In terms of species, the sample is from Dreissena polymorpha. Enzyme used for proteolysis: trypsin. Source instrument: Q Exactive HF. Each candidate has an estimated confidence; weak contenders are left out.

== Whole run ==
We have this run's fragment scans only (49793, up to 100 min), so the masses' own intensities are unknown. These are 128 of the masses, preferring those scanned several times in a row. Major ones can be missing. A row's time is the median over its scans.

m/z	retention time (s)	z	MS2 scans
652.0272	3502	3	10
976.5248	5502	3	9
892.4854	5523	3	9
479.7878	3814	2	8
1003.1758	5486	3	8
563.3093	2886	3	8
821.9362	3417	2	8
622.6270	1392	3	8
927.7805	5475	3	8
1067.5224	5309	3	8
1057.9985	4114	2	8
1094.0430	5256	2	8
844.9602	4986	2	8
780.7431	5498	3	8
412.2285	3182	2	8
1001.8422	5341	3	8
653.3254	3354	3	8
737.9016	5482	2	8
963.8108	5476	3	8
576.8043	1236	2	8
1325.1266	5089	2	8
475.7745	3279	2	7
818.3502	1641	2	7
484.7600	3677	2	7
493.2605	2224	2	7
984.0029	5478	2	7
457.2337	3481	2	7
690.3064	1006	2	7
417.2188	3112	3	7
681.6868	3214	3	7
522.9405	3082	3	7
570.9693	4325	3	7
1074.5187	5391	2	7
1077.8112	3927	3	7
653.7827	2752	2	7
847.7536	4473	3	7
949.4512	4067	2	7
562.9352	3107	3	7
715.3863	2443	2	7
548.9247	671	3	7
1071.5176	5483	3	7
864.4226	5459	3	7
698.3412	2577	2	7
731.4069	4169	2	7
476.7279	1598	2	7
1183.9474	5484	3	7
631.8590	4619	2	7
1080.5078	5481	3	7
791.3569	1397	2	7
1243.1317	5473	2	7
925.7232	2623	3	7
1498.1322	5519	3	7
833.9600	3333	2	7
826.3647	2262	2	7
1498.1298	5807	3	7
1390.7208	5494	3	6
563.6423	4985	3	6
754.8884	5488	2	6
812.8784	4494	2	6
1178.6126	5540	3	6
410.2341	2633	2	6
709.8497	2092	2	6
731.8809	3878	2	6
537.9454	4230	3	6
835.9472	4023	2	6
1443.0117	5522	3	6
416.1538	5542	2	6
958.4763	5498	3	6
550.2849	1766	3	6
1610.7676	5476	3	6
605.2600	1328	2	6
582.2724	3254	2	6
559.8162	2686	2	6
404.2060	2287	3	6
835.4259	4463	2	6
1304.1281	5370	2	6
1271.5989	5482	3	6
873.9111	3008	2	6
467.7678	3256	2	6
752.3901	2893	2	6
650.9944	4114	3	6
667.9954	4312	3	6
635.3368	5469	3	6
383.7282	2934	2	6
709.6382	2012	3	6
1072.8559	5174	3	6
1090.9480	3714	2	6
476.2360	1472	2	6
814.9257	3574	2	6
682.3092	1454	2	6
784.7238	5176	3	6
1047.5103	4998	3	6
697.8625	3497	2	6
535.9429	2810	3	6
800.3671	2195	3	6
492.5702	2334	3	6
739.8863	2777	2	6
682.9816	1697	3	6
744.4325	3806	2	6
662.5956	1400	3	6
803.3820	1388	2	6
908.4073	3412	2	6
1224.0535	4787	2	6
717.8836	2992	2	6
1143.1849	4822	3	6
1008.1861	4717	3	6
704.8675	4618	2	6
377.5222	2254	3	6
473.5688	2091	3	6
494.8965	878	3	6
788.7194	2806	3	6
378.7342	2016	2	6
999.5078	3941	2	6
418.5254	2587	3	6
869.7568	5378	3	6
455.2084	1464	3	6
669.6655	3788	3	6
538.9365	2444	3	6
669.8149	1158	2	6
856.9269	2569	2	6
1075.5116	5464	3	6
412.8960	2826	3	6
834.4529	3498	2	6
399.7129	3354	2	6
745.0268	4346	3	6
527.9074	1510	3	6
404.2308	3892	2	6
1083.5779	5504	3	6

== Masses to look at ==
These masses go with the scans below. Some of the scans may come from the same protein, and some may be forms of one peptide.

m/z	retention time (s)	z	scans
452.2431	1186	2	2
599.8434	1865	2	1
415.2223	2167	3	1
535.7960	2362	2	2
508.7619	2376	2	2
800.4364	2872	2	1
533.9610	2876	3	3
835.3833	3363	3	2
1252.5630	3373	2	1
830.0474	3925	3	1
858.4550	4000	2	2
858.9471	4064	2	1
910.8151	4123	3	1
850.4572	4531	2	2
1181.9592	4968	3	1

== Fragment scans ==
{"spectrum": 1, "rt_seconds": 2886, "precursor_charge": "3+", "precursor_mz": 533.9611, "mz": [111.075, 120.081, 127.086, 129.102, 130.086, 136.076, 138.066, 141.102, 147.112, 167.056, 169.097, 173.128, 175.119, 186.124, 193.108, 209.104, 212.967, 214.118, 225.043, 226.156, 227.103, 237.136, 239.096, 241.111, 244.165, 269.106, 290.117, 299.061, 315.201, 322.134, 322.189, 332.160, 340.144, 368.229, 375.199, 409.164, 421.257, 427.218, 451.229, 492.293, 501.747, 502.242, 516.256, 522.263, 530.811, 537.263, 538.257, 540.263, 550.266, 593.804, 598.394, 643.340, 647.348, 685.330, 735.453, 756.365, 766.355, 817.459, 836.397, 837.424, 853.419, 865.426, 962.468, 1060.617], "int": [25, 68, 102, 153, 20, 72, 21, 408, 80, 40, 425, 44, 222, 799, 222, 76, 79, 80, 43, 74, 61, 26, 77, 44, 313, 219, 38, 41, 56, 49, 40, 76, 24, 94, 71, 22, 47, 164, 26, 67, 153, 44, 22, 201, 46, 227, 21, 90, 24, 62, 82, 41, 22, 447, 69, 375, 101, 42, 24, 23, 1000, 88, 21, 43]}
Ion assignments:
m/z 147.11: y1
m/z 244.17: y2
m/z 315.20: y3
m/z 598.39: y6
m/z 735.45: y7
m/z 368.23: y7 2+
m/z 1060.62: y10
m/z 530.81: y10 2+
m/z 269.11: b2
m/z 340.14: b3
m/z 540.26: b5
m/z 766.36: b7
m/z 865.43: b8
m/z 501.75: b9 2+
m/z 537.26: b10 2+
m/z 593.80: b11 2+
m/z 643.34: b12 2+
m/z 129.10: y1-H2O
m/z 130.09: y1-NH3
m/z 226.16: y2-H2O
m/z 322.13: b3-H2O
m/z 409.16: b4-H2O
m/z 241.11: a2
m/z 837.42: a8
m/z 290.12: int. MAS
m/z 322.19: int. HAI
m/z 421.26: int. VHAI
m/z 427.22: int. SLPE
m/z 647.35: int. PEVHAI
Proposed peptides:
1. HMASLPEVHAIVAPK (99%)

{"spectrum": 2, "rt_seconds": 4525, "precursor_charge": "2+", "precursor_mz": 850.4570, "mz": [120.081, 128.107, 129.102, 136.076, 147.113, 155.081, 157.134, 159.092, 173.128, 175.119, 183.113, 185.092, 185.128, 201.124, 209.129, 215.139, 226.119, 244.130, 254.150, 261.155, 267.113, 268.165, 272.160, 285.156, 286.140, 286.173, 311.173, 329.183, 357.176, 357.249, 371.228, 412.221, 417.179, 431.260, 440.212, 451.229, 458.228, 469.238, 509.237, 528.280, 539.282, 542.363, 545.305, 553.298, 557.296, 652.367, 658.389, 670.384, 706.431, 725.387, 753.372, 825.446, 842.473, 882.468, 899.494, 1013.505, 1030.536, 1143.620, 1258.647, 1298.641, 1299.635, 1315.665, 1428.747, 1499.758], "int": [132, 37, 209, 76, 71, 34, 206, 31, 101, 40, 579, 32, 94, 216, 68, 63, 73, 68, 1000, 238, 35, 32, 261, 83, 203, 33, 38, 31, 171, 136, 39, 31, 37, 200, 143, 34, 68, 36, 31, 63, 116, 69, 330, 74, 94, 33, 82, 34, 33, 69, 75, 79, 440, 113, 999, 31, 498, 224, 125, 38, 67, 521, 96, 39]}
Ion assignments:
m/z 147.11: y1
m/z 261.16: y2
m/z 431.26: y4
m/z 545.31: y5
m/z 658.39: y6
m/z 842.47: y8
m/z 899.49: y9
m/z 1030.54: y10
m/z 1143.62: y11
m/z 1258.65: y12
m/z 1315.67: y13
m/z 1428.75: y14
m/z 201.12: b2
m/z 272.16: b3
m/z 557.30: b6
m/z 670.38: b7
m/z 129.10: y1-H2O
m/z 244.13: y2-NH3
m/z 528.28: y5-NH3
m/z 825.45: y8-NH3
m/z 882.47: y9-NH3
m/z 1013.51: y10-NH3
m/z 1298.64: y13-NH3
m/z 183.11: b2-H2O
m/z 254.15: b3-H2O
m/z 539.28: b6-H2O
m/z 652.37: b7-H2O
m/z 173.13: a2
m/z 155.08: int. GP
m/z 157.13: int. AI-CO
m/z 185.09: int. PS
m/z 185.13: int. AI
m/z 285.16: int. ING
m/z 286.14: int. IGD
m/z 357.18: int. AIGD
m/z 412.22: int. PSIN
m/z 417.18: int. GDLM
m/z 469.24: int. PSING
Proposed peptides:
1. VTAIGDLMGPSINGLNK (99%)

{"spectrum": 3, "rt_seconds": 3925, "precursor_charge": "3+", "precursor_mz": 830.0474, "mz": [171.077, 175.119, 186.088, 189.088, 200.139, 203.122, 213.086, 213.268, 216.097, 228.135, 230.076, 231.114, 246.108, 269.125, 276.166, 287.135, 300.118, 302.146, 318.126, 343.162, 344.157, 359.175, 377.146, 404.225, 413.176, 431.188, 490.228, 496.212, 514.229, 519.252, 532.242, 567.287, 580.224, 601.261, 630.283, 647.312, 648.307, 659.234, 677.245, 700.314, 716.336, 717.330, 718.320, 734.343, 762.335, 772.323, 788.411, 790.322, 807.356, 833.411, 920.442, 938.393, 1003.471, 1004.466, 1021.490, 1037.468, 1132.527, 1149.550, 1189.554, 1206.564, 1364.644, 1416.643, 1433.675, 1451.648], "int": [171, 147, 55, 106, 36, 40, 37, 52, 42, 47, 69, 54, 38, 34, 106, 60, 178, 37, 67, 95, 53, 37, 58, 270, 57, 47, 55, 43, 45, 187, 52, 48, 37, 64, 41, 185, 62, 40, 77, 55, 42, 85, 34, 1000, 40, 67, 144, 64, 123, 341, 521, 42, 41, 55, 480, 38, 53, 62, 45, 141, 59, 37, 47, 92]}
Ion assignments:
m/z 175.12: y1
m/z 276.17: y2
m/z 404.23: y3
m/z 519.25: y4
m/z 647.31: y5
m/z 734.34: y6
m/z 833.41: y7
m/z 920.44: y8
m/z 1021.49: y9
m/z 1149.55: y10
m/z 1206.56: y11
m/z 1364.64: y13
m/z 189.09: b2
m/z 318.13: b3
m/z 580.22: b5
m/z 807.36: b7
m/z 938.39: b8
m/z 1037.47: b9
m/z 630.28: y5-NH3
m/z 716.34: y6-H2O
m/z 1003.47: y9-H2O
m/z 1004.47: y9-NH3
m/z 1132.53: y10-NH3
m/z 1189.55: y11-NH3
m/z 1433.68: y14-H2O
m/z 171.08: b2-H2O
m/z 300.12: b3-H2O
m/z 677.25: b6-NH3
m/z 790.32: b7-NH3
m/z 186.09: int. GQ
m/z 200.14: int. NL-CO
m/z 203.12: int. MV-CO
m/z 216.10: int. SQ
m/z 228.14: int. NL
m/z 230.08: int. DN
m/z 231.11: int. MV
m/z 246.11: int. SGT
m/z 269.13: int. TGQ-H2O
m/z 287.14: int. TGQ
m/z 343.16: int. DNL
m/z 344.16: int. GTGQ
m/z 359.18: int. NLM
m/z 377.15: int. FDN
m/z 490.23: int. FDNL
Proposed peptides:
1. STEFDNLMVSGTGQTSVSQDQTR (99%)

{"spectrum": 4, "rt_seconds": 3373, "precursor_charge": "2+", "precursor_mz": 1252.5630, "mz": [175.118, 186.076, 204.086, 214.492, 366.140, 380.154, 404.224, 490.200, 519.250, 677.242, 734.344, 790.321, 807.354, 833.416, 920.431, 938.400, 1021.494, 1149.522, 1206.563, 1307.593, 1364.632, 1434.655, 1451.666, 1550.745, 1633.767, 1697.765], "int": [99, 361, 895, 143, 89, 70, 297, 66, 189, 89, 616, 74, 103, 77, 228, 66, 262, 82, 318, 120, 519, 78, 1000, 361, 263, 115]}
Compared with scan 3, this peptide measures about 15.99 Da heavier. Shared peaks include that scan's y3, y4, y6, y7, y8, y9, y11 and y13.
Ion assignments:
m/z 175.12: y1
m/z 404.22: y3
m/z 519.25: y4
m/z 734.34: y6
m/z 833.42: y7
m/z 920.43: y8
m/z 1021.49: y9
m/z 1206.56: y11
m/z 1307.59: y12
m/z 1364.63: y13
m/z 1451.67: y14
m/z 1550.75: y15
m/z 1697.77: y16
m/z 807.35: b7
m/z 1434.66: y14-NH3
m/z 1633.77: y16-CH4SO
m/z 1149.52: y21-H2O 2+
m/z 677.24: b6-NH3
m/z 790.32: b7-NH3
Proposed peptides:
1. STEFDNLM[Oxidation]VSGTGQTSVSQDQTR (99%)

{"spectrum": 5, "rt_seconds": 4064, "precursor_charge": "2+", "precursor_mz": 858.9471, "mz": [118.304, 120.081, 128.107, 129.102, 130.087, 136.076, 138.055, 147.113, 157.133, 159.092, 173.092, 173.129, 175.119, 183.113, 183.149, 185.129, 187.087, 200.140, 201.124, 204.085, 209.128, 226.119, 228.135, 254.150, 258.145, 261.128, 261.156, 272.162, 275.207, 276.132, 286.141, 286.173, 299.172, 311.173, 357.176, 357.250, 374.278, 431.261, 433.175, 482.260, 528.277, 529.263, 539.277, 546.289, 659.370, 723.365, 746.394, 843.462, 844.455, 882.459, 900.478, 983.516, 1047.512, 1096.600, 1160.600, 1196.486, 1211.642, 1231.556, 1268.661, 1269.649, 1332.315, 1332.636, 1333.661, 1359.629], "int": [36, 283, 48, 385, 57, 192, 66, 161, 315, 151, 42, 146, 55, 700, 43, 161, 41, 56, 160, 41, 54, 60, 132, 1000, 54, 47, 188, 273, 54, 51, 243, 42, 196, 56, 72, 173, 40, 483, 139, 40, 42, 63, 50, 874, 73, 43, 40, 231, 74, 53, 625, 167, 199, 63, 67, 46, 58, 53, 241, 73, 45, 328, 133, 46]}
Against scan 2, the neutral mass is about 16.98 Da heavier. The peaks in common include scan 2's b2, b3, y1, y2 and y4. Shifted by that mass: that scan's y10 to 1047.51, y11 to 1160.60, y13 to 1332.64.
Ion assignments:
m/z 147.11: y1
m/z 261.16: y2
m/z 431.26: y4
m/z 546.29: y5
m/z 659.37: y6
m/z 746.39: y7
m/z 843.46: y8
m/z 900.48: y9
m/z 1047.51: y10
m/z 1160.60: y11
m/z 1332.64: y13
m/z 723.37: y14 2+
m/z 201.12: b2
m/z 272.16: b3
m/z 129.10: y1-H2O
m/z 130.09: y1-NH3
m/z 529.26: y5-NH3
m/z 882.46: y9-H2O
m/z 983.52: y10-CH4SO
m/z 1096.60: y11-CH4SO
m/z 183.11: b2-H2O
m/z 254.15: b3-H2O
m/z 539.28: b6-H2O
m/z 173.13: a2
m/z 157.13: int. AI-CO
m/z 173.09: int. TA
m/z 185.13: int. AI
m/z 200.14: int. LN-CO
m/z 228.14: int. LN
m/z 261.13: int. LM[Oxidation]
m/z 286.14: int. IGD
m/z 357.18: int. AIGD
m/z 433.18: int. GDLM[Oxidation]
Proposed peptides:
1. VTAIGDLM[Oxidation]GPSIN[Deamidated]GLNK (99%)

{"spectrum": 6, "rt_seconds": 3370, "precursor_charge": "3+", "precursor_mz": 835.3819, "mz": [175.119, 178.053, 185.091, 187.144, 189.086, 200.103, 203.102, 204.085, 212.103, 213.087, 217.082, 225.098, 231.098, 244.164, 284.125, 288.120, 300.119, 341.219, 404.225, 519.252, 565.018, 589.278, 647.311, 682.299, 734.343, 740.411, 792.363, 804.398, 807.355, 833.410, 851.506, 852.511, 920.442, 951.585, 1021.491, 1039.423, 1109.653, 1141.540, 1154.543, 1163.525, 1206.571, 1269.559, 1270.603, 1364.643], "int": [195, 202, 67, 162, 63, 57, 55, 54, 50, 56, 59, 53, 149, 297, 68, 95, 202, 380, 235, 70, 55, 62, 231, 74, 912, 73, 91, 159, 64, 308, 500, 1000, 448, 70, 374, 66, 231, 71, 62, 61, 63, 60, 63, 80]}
Same neutral mass as scan 4, at another charge and at about the same time. The peaks in common include scan 4's y3, y4, y6, y7, y8, y9, y11 and y13.
Ion assignments:
m/z 175.12: y1
m/z 404.23: y3
m/z 519.25: y4
m/z 647.31: y5
m/z 734.34: y6
m/z 833.41: y7
m/z 920.44: y8
m/z 1021.49: y9
m/z 1206.57: y11
m/z 1364.64: y13
m/z 189.09: b2
m/z 807.36: b7
m/z 300.12: b3-H2O
m/z 203.10: int. TE-CO
m/z 213.09: int. TE-H2O
m/z 231.10: int. TE
Proposed peptides:
1. STEFDNLM[Oxidation]VSGTGQTSVSQDQTR (99%)

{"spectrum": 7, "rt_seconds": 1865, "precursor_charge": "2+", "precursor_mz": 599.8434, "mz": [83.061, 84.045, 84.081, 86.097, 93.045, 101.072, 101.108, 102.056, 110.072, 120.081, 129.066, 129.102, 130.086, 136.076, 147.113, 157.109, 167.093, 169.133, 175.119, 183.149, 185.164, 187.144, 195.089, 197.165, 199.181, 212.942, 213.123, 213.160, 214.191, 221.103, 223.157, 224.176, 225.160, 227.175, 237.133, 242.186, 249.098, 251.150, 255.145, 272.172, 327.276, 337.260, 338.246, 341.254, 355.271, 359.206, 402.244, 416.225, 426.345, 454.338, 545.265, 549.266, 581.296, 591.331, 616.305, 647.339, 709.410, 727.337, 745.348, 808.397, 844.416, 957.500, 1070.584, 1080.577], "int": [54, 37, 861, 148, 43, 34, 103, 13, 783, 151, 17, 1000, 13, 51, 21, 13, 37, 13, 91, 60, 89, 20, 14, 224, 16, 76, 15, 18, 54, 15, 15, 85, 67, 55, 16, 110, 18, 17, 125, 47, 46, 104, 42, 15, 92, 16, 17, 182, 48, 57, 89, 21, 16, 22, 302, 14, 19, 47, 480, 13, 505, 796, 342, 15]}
Ion assignments:
m/z 175.12: y1
m/z 272.17: y2
m/z 359.21: y3
m/z 416.23: y4
m/z 545.27: y5
m/z 616.31: y6
m/z 745.35: y7
m/z 844.42: y8
m/z 957.50: y9
m/z 1070.58: y10
m/z 242.19: b2
m/z 355.27: b3
m/z 454.34: b4
m/z 157.11: y1-H2O
m/z 255.15: y2-NH3
m/z 727.34: y7-H2O
m/z 224.18: b2-H2O
m/z 225.16: b2-NH3
m/z 337.26: b3-H2O
m/z 338.25: b3-NH3
m/z 101.11: a1
m/z 214.19: a2
m/z 327.28: a3
m/z 426.35: a4
m/z 591.33: parent-NH3 2+
m/z 185.16: int. LV-CO
m/z 199.18: int. LL-CO
m/z 213.16: int. LV
m/z 227.18: int. LL
m/z 84.05: E-H2O immonium
m/z 84.08: K-NH3 immonium
m/z 86.10: L/I immonium
m/z 102.06: E immonium
Proposed peptides:
1. KLLVEAEGSPR (99%)

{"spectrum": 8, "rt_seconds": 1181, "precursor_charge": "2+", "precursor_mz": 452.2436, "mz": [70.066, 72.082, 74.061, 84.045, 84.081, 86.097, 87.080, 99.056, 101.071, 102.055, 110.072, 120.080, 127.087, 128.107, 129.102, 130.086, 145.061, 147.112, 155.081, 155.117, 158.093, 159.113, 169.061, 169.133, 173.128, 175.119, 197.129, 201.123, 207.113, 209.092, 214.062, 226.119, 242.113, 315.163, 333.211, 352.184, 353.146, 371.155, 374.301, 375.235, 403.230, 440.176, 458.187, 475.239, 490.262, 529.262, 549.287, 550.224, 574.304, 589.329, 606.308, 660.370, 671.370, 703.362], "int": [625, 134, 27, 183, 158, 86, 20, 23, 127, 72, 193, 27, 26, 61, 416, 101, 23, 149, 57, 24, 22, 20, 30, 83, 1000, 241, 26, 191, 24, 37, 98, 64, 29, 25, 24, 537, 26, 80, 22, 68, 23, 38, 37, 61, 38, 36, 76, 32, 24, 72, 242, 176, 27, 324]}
Ion assignments:
m/z 147.11: y1
m/z 333.21: y3
m/z 549.29: y5
m/z 606.31: y6
m/z 703.36: y7
m/z 352.18: y7 2+
m/z 201.12: b2
m/z 129.10: y1-H2O
m/z 130.09: y1-NH3
m/z 74.06: a1
m/z 173.13: a2
m/z 127.09: int. PG-CO
m/z 145.06: int. GS
m/z 155.08: int. PG
m/z 169.13: int. VP-CO
m/z 197.13: int. VP
m/z 242.11: int. PGS
m/z 371.16: int. PGSE
m/z 458.19: int. PGSES
m/z 70.07: P immonium
m/z 72.08: V immonium
m/z 84.05: E-H2O immonium
m/z 84.08: K-NH3 immonium
m/z 102.06: E immonium
Proposed peptides:
1. TVPGSESVK (98%)

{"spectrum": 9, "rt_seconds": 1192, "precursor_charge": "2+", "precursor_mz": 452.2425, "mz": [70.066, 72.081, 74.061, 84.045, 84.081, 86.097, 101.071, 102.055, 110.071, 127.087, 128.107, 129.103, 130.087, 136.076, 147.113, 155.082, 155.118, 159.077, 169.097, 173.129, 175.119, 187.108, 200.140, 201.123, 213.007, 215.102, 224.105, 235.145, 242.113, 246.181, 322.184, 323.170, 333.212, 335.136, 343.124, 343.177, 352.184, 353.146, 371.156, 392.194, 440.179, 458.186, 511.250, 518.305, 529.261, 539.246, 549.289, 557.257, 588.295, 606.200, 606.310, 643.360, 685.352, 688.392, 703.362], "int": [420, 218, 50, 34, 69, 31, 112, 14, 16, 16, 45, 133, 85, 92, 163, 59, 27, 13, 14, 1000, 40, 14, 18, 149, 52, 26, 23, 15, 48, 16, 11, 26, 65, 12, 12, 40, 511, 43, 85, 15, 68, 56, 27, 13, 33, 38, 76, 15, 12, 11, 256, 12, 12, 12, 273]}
The same precursor as scan 8 and at about the same time. Recurring here: scan 8's b2, y1, y3, y5, y6, y7 and y7 2+.
Ion assignments:
m/z 147.11: y1
m/z 246.18: y2
m/z 333.21: y3
m/z 549.29: y5
m/z 606.31: y6
m/z 703.36: y7
m/z 352.18: y7 2+
m/z 201.12: b2
m/z 129.10: y1-H2O
m/z 130.09: y1-NH3
m/z 588.30: y6-H2O
m/z 685.35: y7-H2O
m/z 343.18: y7-H2O 2+
m/z 74.06: a1
m/z 173.13: a2
m/z 127.09: int. PG-CO
m/z 155.08: int. PG
m/z 169.10: int. SV-H2O
m/z 187.11: int. SV
m/z 224.11: int. PGS-H2O
m/z 242.11: int. PGS
m/z 371.16: int. PGSE
m/z 458.19: int. PGSES
m/z 557.26: int. PGSESV
m/z 70.07: P immonium
m/z 72.08: V immonium
m/z 84.05: E-H2O immonium
m/z 84.08: K-NH3 immonium
m/z 102.06: E immonium
Proposed peptides:
1. TVPGSESVK (99%)

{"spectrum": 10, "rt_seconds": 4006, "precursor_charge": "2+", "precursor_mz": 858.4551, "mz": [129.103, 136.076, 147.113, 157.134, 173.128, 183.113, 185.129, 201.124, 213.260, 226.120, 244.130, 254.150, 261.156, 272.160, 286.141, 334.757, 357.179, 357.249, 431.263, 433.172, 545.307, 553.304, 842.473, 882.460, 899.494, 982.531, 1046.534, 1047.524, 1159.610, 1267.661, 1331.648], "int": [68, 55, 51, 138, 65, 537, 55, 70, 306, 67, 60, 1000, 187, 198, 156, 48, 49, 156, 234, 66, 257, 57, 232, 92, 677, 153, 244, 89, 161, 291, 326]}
Relative to scan 5, this peptide measures about 0.98 Da lighter. Shared peaks include that scan's b2, b3, y1, y2 and y4. Moved by the same mass: scan 5's y5 to 545.31, y8 to 842.47, y9 to 899.49, y10 to 1046.53, y11 to 1159.61.
Ion assignments:
m/z 147.11: y1
m/z 261.16: y2
m/z 431.26: y4
m/z 545.31: y5
m/z 842.47: y8
m/z 899.49: y9
m/z 1046.53: y10
m/z 1159.61: y11
m/z 1331.65: y13
m/z 201.12: b2
m/z 272.16: b3
m/z 129.10: y1-H2O
m/z 244.13: y2-NH3
m/z 882.46: y9-NH3
m/z 982.53: y10-CH4SO
m/z 1267.66: y13-CH4SO
m/z 183.11: b2-H2O
m/z 254.15: b3-H2O
m/z 173.13: a2
m/z 157.13: int. AI-CO
m/z 185.13: int. AI
m/z 286.14: int. IGD
m/z 357.18: int. AIGD
Proposed peptides:
1. VTAIGDLM[Oxidation]GPSINGLNK (99%)

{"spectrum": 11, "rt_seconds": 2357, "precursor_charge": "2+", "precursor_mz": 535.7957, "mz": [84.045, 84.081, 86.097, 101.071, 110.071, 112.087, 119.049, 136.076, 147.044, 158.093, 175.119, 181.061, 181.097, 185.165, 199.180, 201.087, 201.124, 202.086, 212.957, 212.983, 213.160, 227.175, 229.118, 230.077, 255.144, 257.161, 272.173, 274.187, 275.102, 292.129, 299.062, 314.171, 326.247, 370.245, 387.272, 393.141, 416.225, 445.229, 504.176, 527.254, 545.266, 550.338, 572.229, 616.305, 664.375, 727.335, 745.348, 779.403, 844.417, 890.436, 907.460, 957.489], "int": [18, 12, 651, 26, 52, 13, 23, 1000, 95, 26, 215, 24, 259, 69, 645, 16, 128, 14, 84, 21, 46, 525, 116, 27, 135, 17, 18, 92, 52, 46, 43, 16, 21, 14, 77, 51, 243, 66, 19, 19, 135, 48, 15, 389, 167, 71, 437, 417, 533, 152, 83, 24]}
Relative to scan 7, this peptide measures about 128.10 Da lighter. Recurring here: that scan's y1, y2, y4, y5, y6, y7 and y8. Moved by the same mass: scan 7's b3 to 227.18 (b2 here), b4 to 326.25 (b3 here).
Ion assignments:
m/z 175.12: y1
m/z 272.17: y2
m/z 416.23: y4
m/z 545.27: y5
m/z 616.31: y6
m/z 745.35: y7
m/z 844.42: y8
m/z 227.18: b2
m/z 326.25: b3
m/z 158.09: y1-NH3
m/z 255.14: y2-NH3
m/z 527.25: y5-H2O
m/z 727.34: y7-H2O
m/z 199.18: a2
m/z 185.17: int. LV-CO
m/z 201.09: int. EA
m/z 201.12: int. VE-CO
m/z 213.16: int. LV
m/z 229.12: int. VE
m/z 84.05: E-H2O immonium
m/z 86.10: L/I immonium
m/z 112.09: R-NH3 immonium
Proposed peptides:
1. LLVEAEGSPR (99%)
Apparently also in the isolation window: YQDNYIVR, charge 2, m/z 535.77; its peaks: y2 274.19, b2 292.13, y3 387.27, y4 550.34, y5 664.38, y6 779.40, y7 907.46

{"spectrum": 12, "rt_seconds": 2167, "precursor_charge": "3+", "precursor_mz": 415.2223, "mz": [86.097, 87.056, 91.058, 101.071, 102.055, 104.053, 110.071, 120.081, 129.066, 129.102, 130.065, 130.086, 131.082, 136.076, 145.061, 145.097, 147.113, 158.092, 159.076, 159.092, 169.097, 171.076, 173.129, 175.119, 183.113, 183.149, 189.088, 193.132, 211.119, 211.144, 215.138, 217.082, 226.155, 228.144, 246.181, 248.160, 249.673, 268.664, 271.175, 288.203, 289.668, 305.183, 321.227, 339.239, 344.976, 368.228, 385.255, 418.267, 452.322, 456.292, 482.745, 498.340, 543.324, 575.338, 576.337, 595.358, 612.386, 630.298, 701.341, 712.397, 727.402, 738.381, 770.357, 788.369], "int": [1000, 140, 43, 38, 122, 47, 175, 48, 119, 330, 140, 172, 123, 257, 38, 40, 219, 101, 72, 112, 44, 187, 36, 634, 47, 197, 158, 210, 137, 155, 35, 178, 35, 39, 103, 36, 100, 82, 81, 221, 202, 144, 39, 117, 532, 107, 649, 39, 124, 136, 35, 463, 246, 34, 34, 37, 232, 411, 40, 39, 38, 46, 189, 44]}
Ion assignments:
m/z 175.12: y1
m/z 288.20: y2
m/z 385.26: y3
m/z 193.13: y3 2+
m/z 456.29: y4
m/z 543.32: y5
m/z 228.14: b2
m/z 630.30: b5
m/z 701.34: b6
m/z 788.37: b7
m/z 158.09: y1-NH3
m/z 271.18: y2-NH3
m/z 368.23: y3-NH3
m/z 211.12: b2-NH3
m/z 770.36: b7-H2O
m/z 131.08: int. AS-CO
m/z 159.08: int. AS
m/z 169.10: int. AP
m/z 183.15: int. PI-CO
m/z 189.09: int. TD-CO
m/z 211.14: int. PI
m/z 217.08: int. TD
m/z 86.10: L/I immonium
m/z 159.09: W immonium
Proposed peptides:
1. ARWTDASAPIR (99%)

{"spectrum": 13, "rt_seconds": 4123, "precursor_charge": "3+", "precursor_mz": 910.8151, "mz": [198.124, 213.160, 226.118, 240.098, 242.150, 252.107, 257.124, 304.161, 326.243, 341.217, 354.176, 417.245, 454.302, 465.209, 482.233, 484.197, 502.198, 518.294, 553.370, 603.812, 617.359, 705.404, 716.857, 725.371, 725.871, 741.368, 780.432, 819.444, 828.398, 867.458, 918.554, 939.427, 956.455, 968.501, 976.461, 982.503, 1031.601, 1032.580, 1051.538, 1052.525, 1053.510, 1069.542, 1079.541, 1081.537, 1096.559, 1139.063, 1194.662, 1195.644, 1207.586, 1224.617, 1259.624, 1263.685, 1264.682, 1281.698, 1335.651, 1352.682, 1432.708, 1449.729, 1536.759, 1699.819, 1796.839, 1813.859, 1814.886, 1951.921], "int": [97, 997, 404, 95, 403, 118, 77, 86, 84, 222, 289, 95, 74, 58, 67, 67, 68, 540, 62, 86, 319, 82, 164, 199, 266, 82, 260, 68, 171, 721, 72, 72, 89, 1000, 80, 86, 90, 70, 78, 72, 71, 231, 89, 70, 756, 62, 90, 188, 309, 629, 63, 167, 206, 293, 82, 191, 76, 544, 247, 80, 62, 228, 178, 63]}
Ion assignments:
m/z 304.16: y2
m/z 417.25: y3
m/z 518.29: y4
m/z 617.36: y5
m/z 780.43: y6
m/z 867.46: y7
m/z 968.50: y8
m/z 1096.56: y9
m/z 1224.62: y10
m/z 1352.68: y11
m/z 1449.73: y12
m/z 725.37: y12 2+
m/z 1536.76: y13
m/z 1699.82: y14
m/z 1813.86: y15
m/z 1139.06: y19 2+
m/z 1259.62: y21 2+
m/z 213.16: b2
m/z 326.24: b3
m/z 454.30: b4
m/z 553.37: b5
m/z 1031.60: b9
m/z 1194.66: b10
m/z 1281.70: b11
m/z 1079.54: y9-NH3
m/z 1207.59: y10-NH3
m/z 603.81: y10-H2O 2+
m/z 1335.65: y11-NH3
m/z 1432.71: y12-NH3
m/z 716.86: y12-NH3 2+
m/z 1796.84: y15-NH3
m/z 1263.69: b11-H2O
m/z 1264.68: b11-NH3
m/z 198.12: int. PQ-CO
m/z 226.12: int. PQ
m/z 242.15: int. LQ
m/z 252.11: int. HN
m/z 257.12: int. QQ
m/z 341.22: int. VLQ
m/z 354.18: int. PQQ
m/z 482.23: int. PQQQ
m/z 725.87: y12 2+ isotope
Proposed peptides:
1. IVLQVNIHNYSPQQQTSYVTLER (99%)

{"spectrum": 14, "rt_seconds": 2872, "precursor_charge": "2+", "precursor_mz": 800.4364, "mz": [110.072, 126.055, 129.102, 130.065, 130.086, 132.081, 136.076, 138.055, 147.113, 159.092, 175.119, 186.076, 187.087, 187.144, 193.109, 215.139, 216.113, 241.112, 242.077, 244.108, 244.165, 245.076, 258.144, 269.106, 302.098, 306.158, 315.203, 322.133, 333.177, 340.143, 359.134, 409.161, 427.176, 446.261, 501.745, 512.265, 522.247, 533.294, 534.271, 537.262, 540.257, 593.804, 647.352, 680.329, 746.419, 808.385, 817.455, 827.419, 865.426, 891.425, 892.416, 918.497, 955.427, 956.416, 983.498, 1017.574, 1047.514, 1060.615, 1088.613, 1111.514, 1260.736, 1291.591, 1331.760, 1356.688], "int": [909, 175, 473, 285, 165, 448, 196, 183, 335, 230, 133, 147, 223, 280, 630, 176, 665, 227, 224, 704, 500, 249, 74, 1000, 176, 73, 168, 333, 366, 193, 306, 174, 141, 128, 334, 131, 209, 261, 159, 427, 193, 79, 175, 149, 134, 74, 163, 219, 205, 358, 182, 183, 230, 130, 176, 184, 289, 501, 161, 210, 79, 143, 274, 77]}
The same neutral mass as scan 1, at another charge and at about the same time. Recurring here: scan 1's b8, b9 2+, b10 2+, b11 2+, y1, y2, y3 and y10.
Ion assignments:
m/z 147.11: y1
m/z 244.17: y2
m/z 315.20: y3
m/z 1060.62: y10
m/z 1260.74: y12
m/z 1331.76: y13
m/z 269.11: b2
m/z 340.14: b3
m/z 427.18: b4
m/z 540.26: b5
m/z 865.43: b8
m/z 501.75: b9 2+
m/z 537.26: b10 2+
m/z 593.80: b11 2+
m/z 129.10: y1-H2O
m/z 130.09: y1-NH3
m/z 322.13: b3-H2O
m/z 409.16: b4-H2O
m/z 522.25: b5-H2O
m/z 241.11: a2
m/z 512.27: a5
m/z 534.27: int. PEVHA
m/z 647.35: int. PEVHAI
m/z 110.07: H immonium
Proposed peptides:
1. HMASLPEVHAIVAPK (99%)
Apparently also in the isolation window: GWDEGVM[Oxidation]QM[Oxidation]SLGEK, charge 2, m/z 799.85; its peaks: b2 244.11, y3 333.18, b3 359.13, y4 446.26, y5 533.29, y6 680.33, y7 808.39, y8 955.43, y10 1111.51

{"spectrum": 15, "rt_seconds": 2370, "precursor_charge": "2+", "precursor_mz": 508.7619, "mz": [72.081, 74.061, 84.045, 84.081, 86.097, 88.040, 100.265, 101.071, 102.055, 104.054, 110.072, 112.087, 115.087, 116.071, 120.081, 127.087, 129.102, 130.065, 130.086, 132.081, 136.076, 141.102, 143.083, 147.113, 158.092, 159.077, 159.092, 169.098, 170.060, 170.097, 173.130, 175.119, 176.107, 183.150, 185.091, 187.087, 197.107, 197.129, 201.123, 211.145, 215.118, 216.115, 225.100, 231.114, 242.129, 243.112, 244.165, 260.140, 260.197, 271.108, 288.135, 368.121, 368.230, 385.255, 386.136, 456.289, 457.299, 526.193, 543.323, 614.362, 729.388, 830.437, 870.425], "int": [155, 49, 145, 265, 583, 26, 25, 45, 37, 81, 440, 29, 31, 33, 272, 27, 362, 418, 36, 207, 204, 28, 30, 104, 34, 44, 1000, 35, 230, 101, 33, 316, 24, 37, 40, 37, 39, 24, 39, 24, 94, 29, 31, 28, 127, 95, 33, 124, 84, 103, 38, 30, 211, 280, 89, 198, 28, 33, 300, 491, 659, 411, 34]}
Relative to scan 12, the neutral mass is about 227.14 Da lighter. The peaks in common include that scan's y1, y3, y4 and y5.
Ion assignments:
m/z 175.12: y1
m/z 385.26: y3
m/z 456.29: y4
m/z 543.32: y5
m/z 614.36: y6
m/z 729.39: y7
m/z 830.44: y8
m/z 288.14: b2
m/z 158.09: y1-NH3
m/z 368.23: y3-NH3
m/z 260.14: a2
m/z 141.10: int. AP-CO
m/z 159.08: int. AS
m/z 169.10: int. AP
m/z 183.15: int. PI-CO
m/z 211.15: int. PI
m/z 74.06: T immonium
m/z 86.10: L/I immonium
m/z 88.04: D immonium
m/z 112.09: R-NH3 immonium
m/z 159.09: W immonium
Proposed peptides:
1. WTDASAPIR (99%)

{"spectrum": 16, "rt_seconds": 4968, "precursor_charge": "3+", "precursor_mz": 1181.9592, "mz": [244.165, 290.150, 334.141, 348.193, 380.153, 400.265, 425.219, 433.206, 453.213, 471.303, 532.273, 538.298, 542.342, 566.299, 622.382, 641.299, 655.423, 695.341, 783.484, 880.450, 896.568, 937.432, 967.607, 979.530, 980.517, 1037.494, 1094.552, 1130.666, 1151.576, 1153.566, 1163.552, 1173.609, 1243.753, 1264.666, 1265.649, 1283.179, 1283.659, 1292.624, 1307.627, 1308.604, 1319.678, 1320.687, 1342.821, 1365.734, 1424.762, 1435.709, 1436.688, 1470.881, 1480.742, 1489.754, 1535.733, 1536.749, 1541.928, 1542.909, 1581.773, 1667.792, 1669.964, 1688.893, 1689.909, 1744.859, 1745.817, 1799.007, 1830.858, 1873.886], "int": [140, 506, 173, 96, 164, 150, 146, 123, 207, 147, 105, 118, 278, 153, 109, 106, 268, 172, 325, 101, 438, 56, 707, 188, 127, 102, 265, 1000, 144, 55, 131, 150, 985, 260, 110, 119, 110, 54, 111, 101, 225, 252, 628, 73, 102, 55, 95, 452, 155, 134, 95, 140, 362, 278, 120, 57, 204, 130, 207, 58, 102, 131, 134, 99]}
Ion assignments:
m/z 244.17: y2
m/z 400.27: y3
m/z 471.30: y4
m/z 542.34: y5
m/z 655.42: y6
m/z 783.48: y7
m/z 896.57: y8
m/z 967.61: y9
m/z 1130.67: y10
m/z 1243.75: y11
m/z 622.38: y11 2+
m/z 1342.82: y12
m/z 1470.88: y13
m/z 1541.93: y14
m/z 1669.96: y15
m/z 1799.01: y16
m/z 1424.76: y26 2+
m/z 290.15: b3
m/z 453.21: b4
m/z 566.30: b5
m/z 695.34: b6
m/z 880.45: b8
m/z 979.53: b9
m/z 1094.55: b10
m/z 1151.58: b11
m/z 1264.67: b12
m/z 1480.74: b14
m/z 1581.77: b15
m/z 1744.86: b16
m/z 1873.89: b17
m/z 1435.71: b26-H2O 2+
m/z 425.22: a4
m/z 348.19: int. AYL
Proposed peptides:
1. AFAYLEGKVDGLTDTYEQAQVLYALQLAARPK at M+1 (99%)

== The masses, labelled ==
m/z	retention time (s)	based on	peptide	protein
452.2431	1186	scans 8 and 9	TVPGSESVK	Uncharacterized protein (A0A9D4M9N4)
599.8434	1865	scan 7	KLLVEAEGSPR	Uncharacterized protein (A0A9D4M9N4)
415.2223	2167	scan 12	ARWTDASAPIR	Uncharacterized protein (A0A9D4M9N4)
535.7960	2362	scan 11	LLVEAEGSPR	Uncharacterized protein (A0A9D4M9N4)
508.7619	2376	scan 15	WTDASAPIR	Uncharacterized protein (A0A9D4M9N4)
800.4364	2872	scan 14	HMASLPEVHAIVAPK	Uncharacterized protein (A0A9D4M9N4)
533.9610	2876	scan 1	HMASLPEVHAIVAPK	Uncharacterized protein (A0A9D4M9N4)
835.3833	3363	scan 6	STEFDNLM[Oxidation]VSGTGQTSVSQDQTR	Uncharacterized protein (A0A9D4M9N4)
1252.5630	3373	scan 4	STEFDNLM[Oxidation]VSGTGQTSVSQDQTR	Uncharacterized protein (A0A9D4M9N4)
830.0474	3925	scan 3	STEFDNLMVSGTGQTSVSQDQTR	Uncharacterized protein (A0A9D4M9N4)
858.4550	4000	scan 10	VTAIGDLM[Oxidation]GPSINGLNK	Uncharacterized protein (A0A9D4M9N4)
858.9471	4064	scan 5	VTAIGDLM[Oxidation]GPSIN[Deamidated]GLNK	Uncharacterized protein (A0A9D4M9N4)
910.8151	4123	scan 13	IVLQVNIHNYSPQQQTSYVTLER	Uncharacterized protein (A0A9D4M9N4)
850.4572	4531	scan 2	VTAIGDLMGPSINGLNK	Uncharacterized protein (A0A9D4M9N4)
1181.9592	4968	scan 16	AFAYLEGKVDGLTDTYEQAQVLYALQLAARPK at M+1	Uncharacterized protein (A0A9D4M9N4)

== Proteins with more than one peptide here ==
- Scans 1, 2, 3, 4, 5, 6, 7, 8, 9, 10, 11, 12, 13, 14, 15 and 16: 10 peptides of Uncharacterized protein (DPMN_036568, A0A9D4M9N4). These scans cover residues 26-51, 137-182, 224-234, 262-287 and 451-482 of its 789 residues.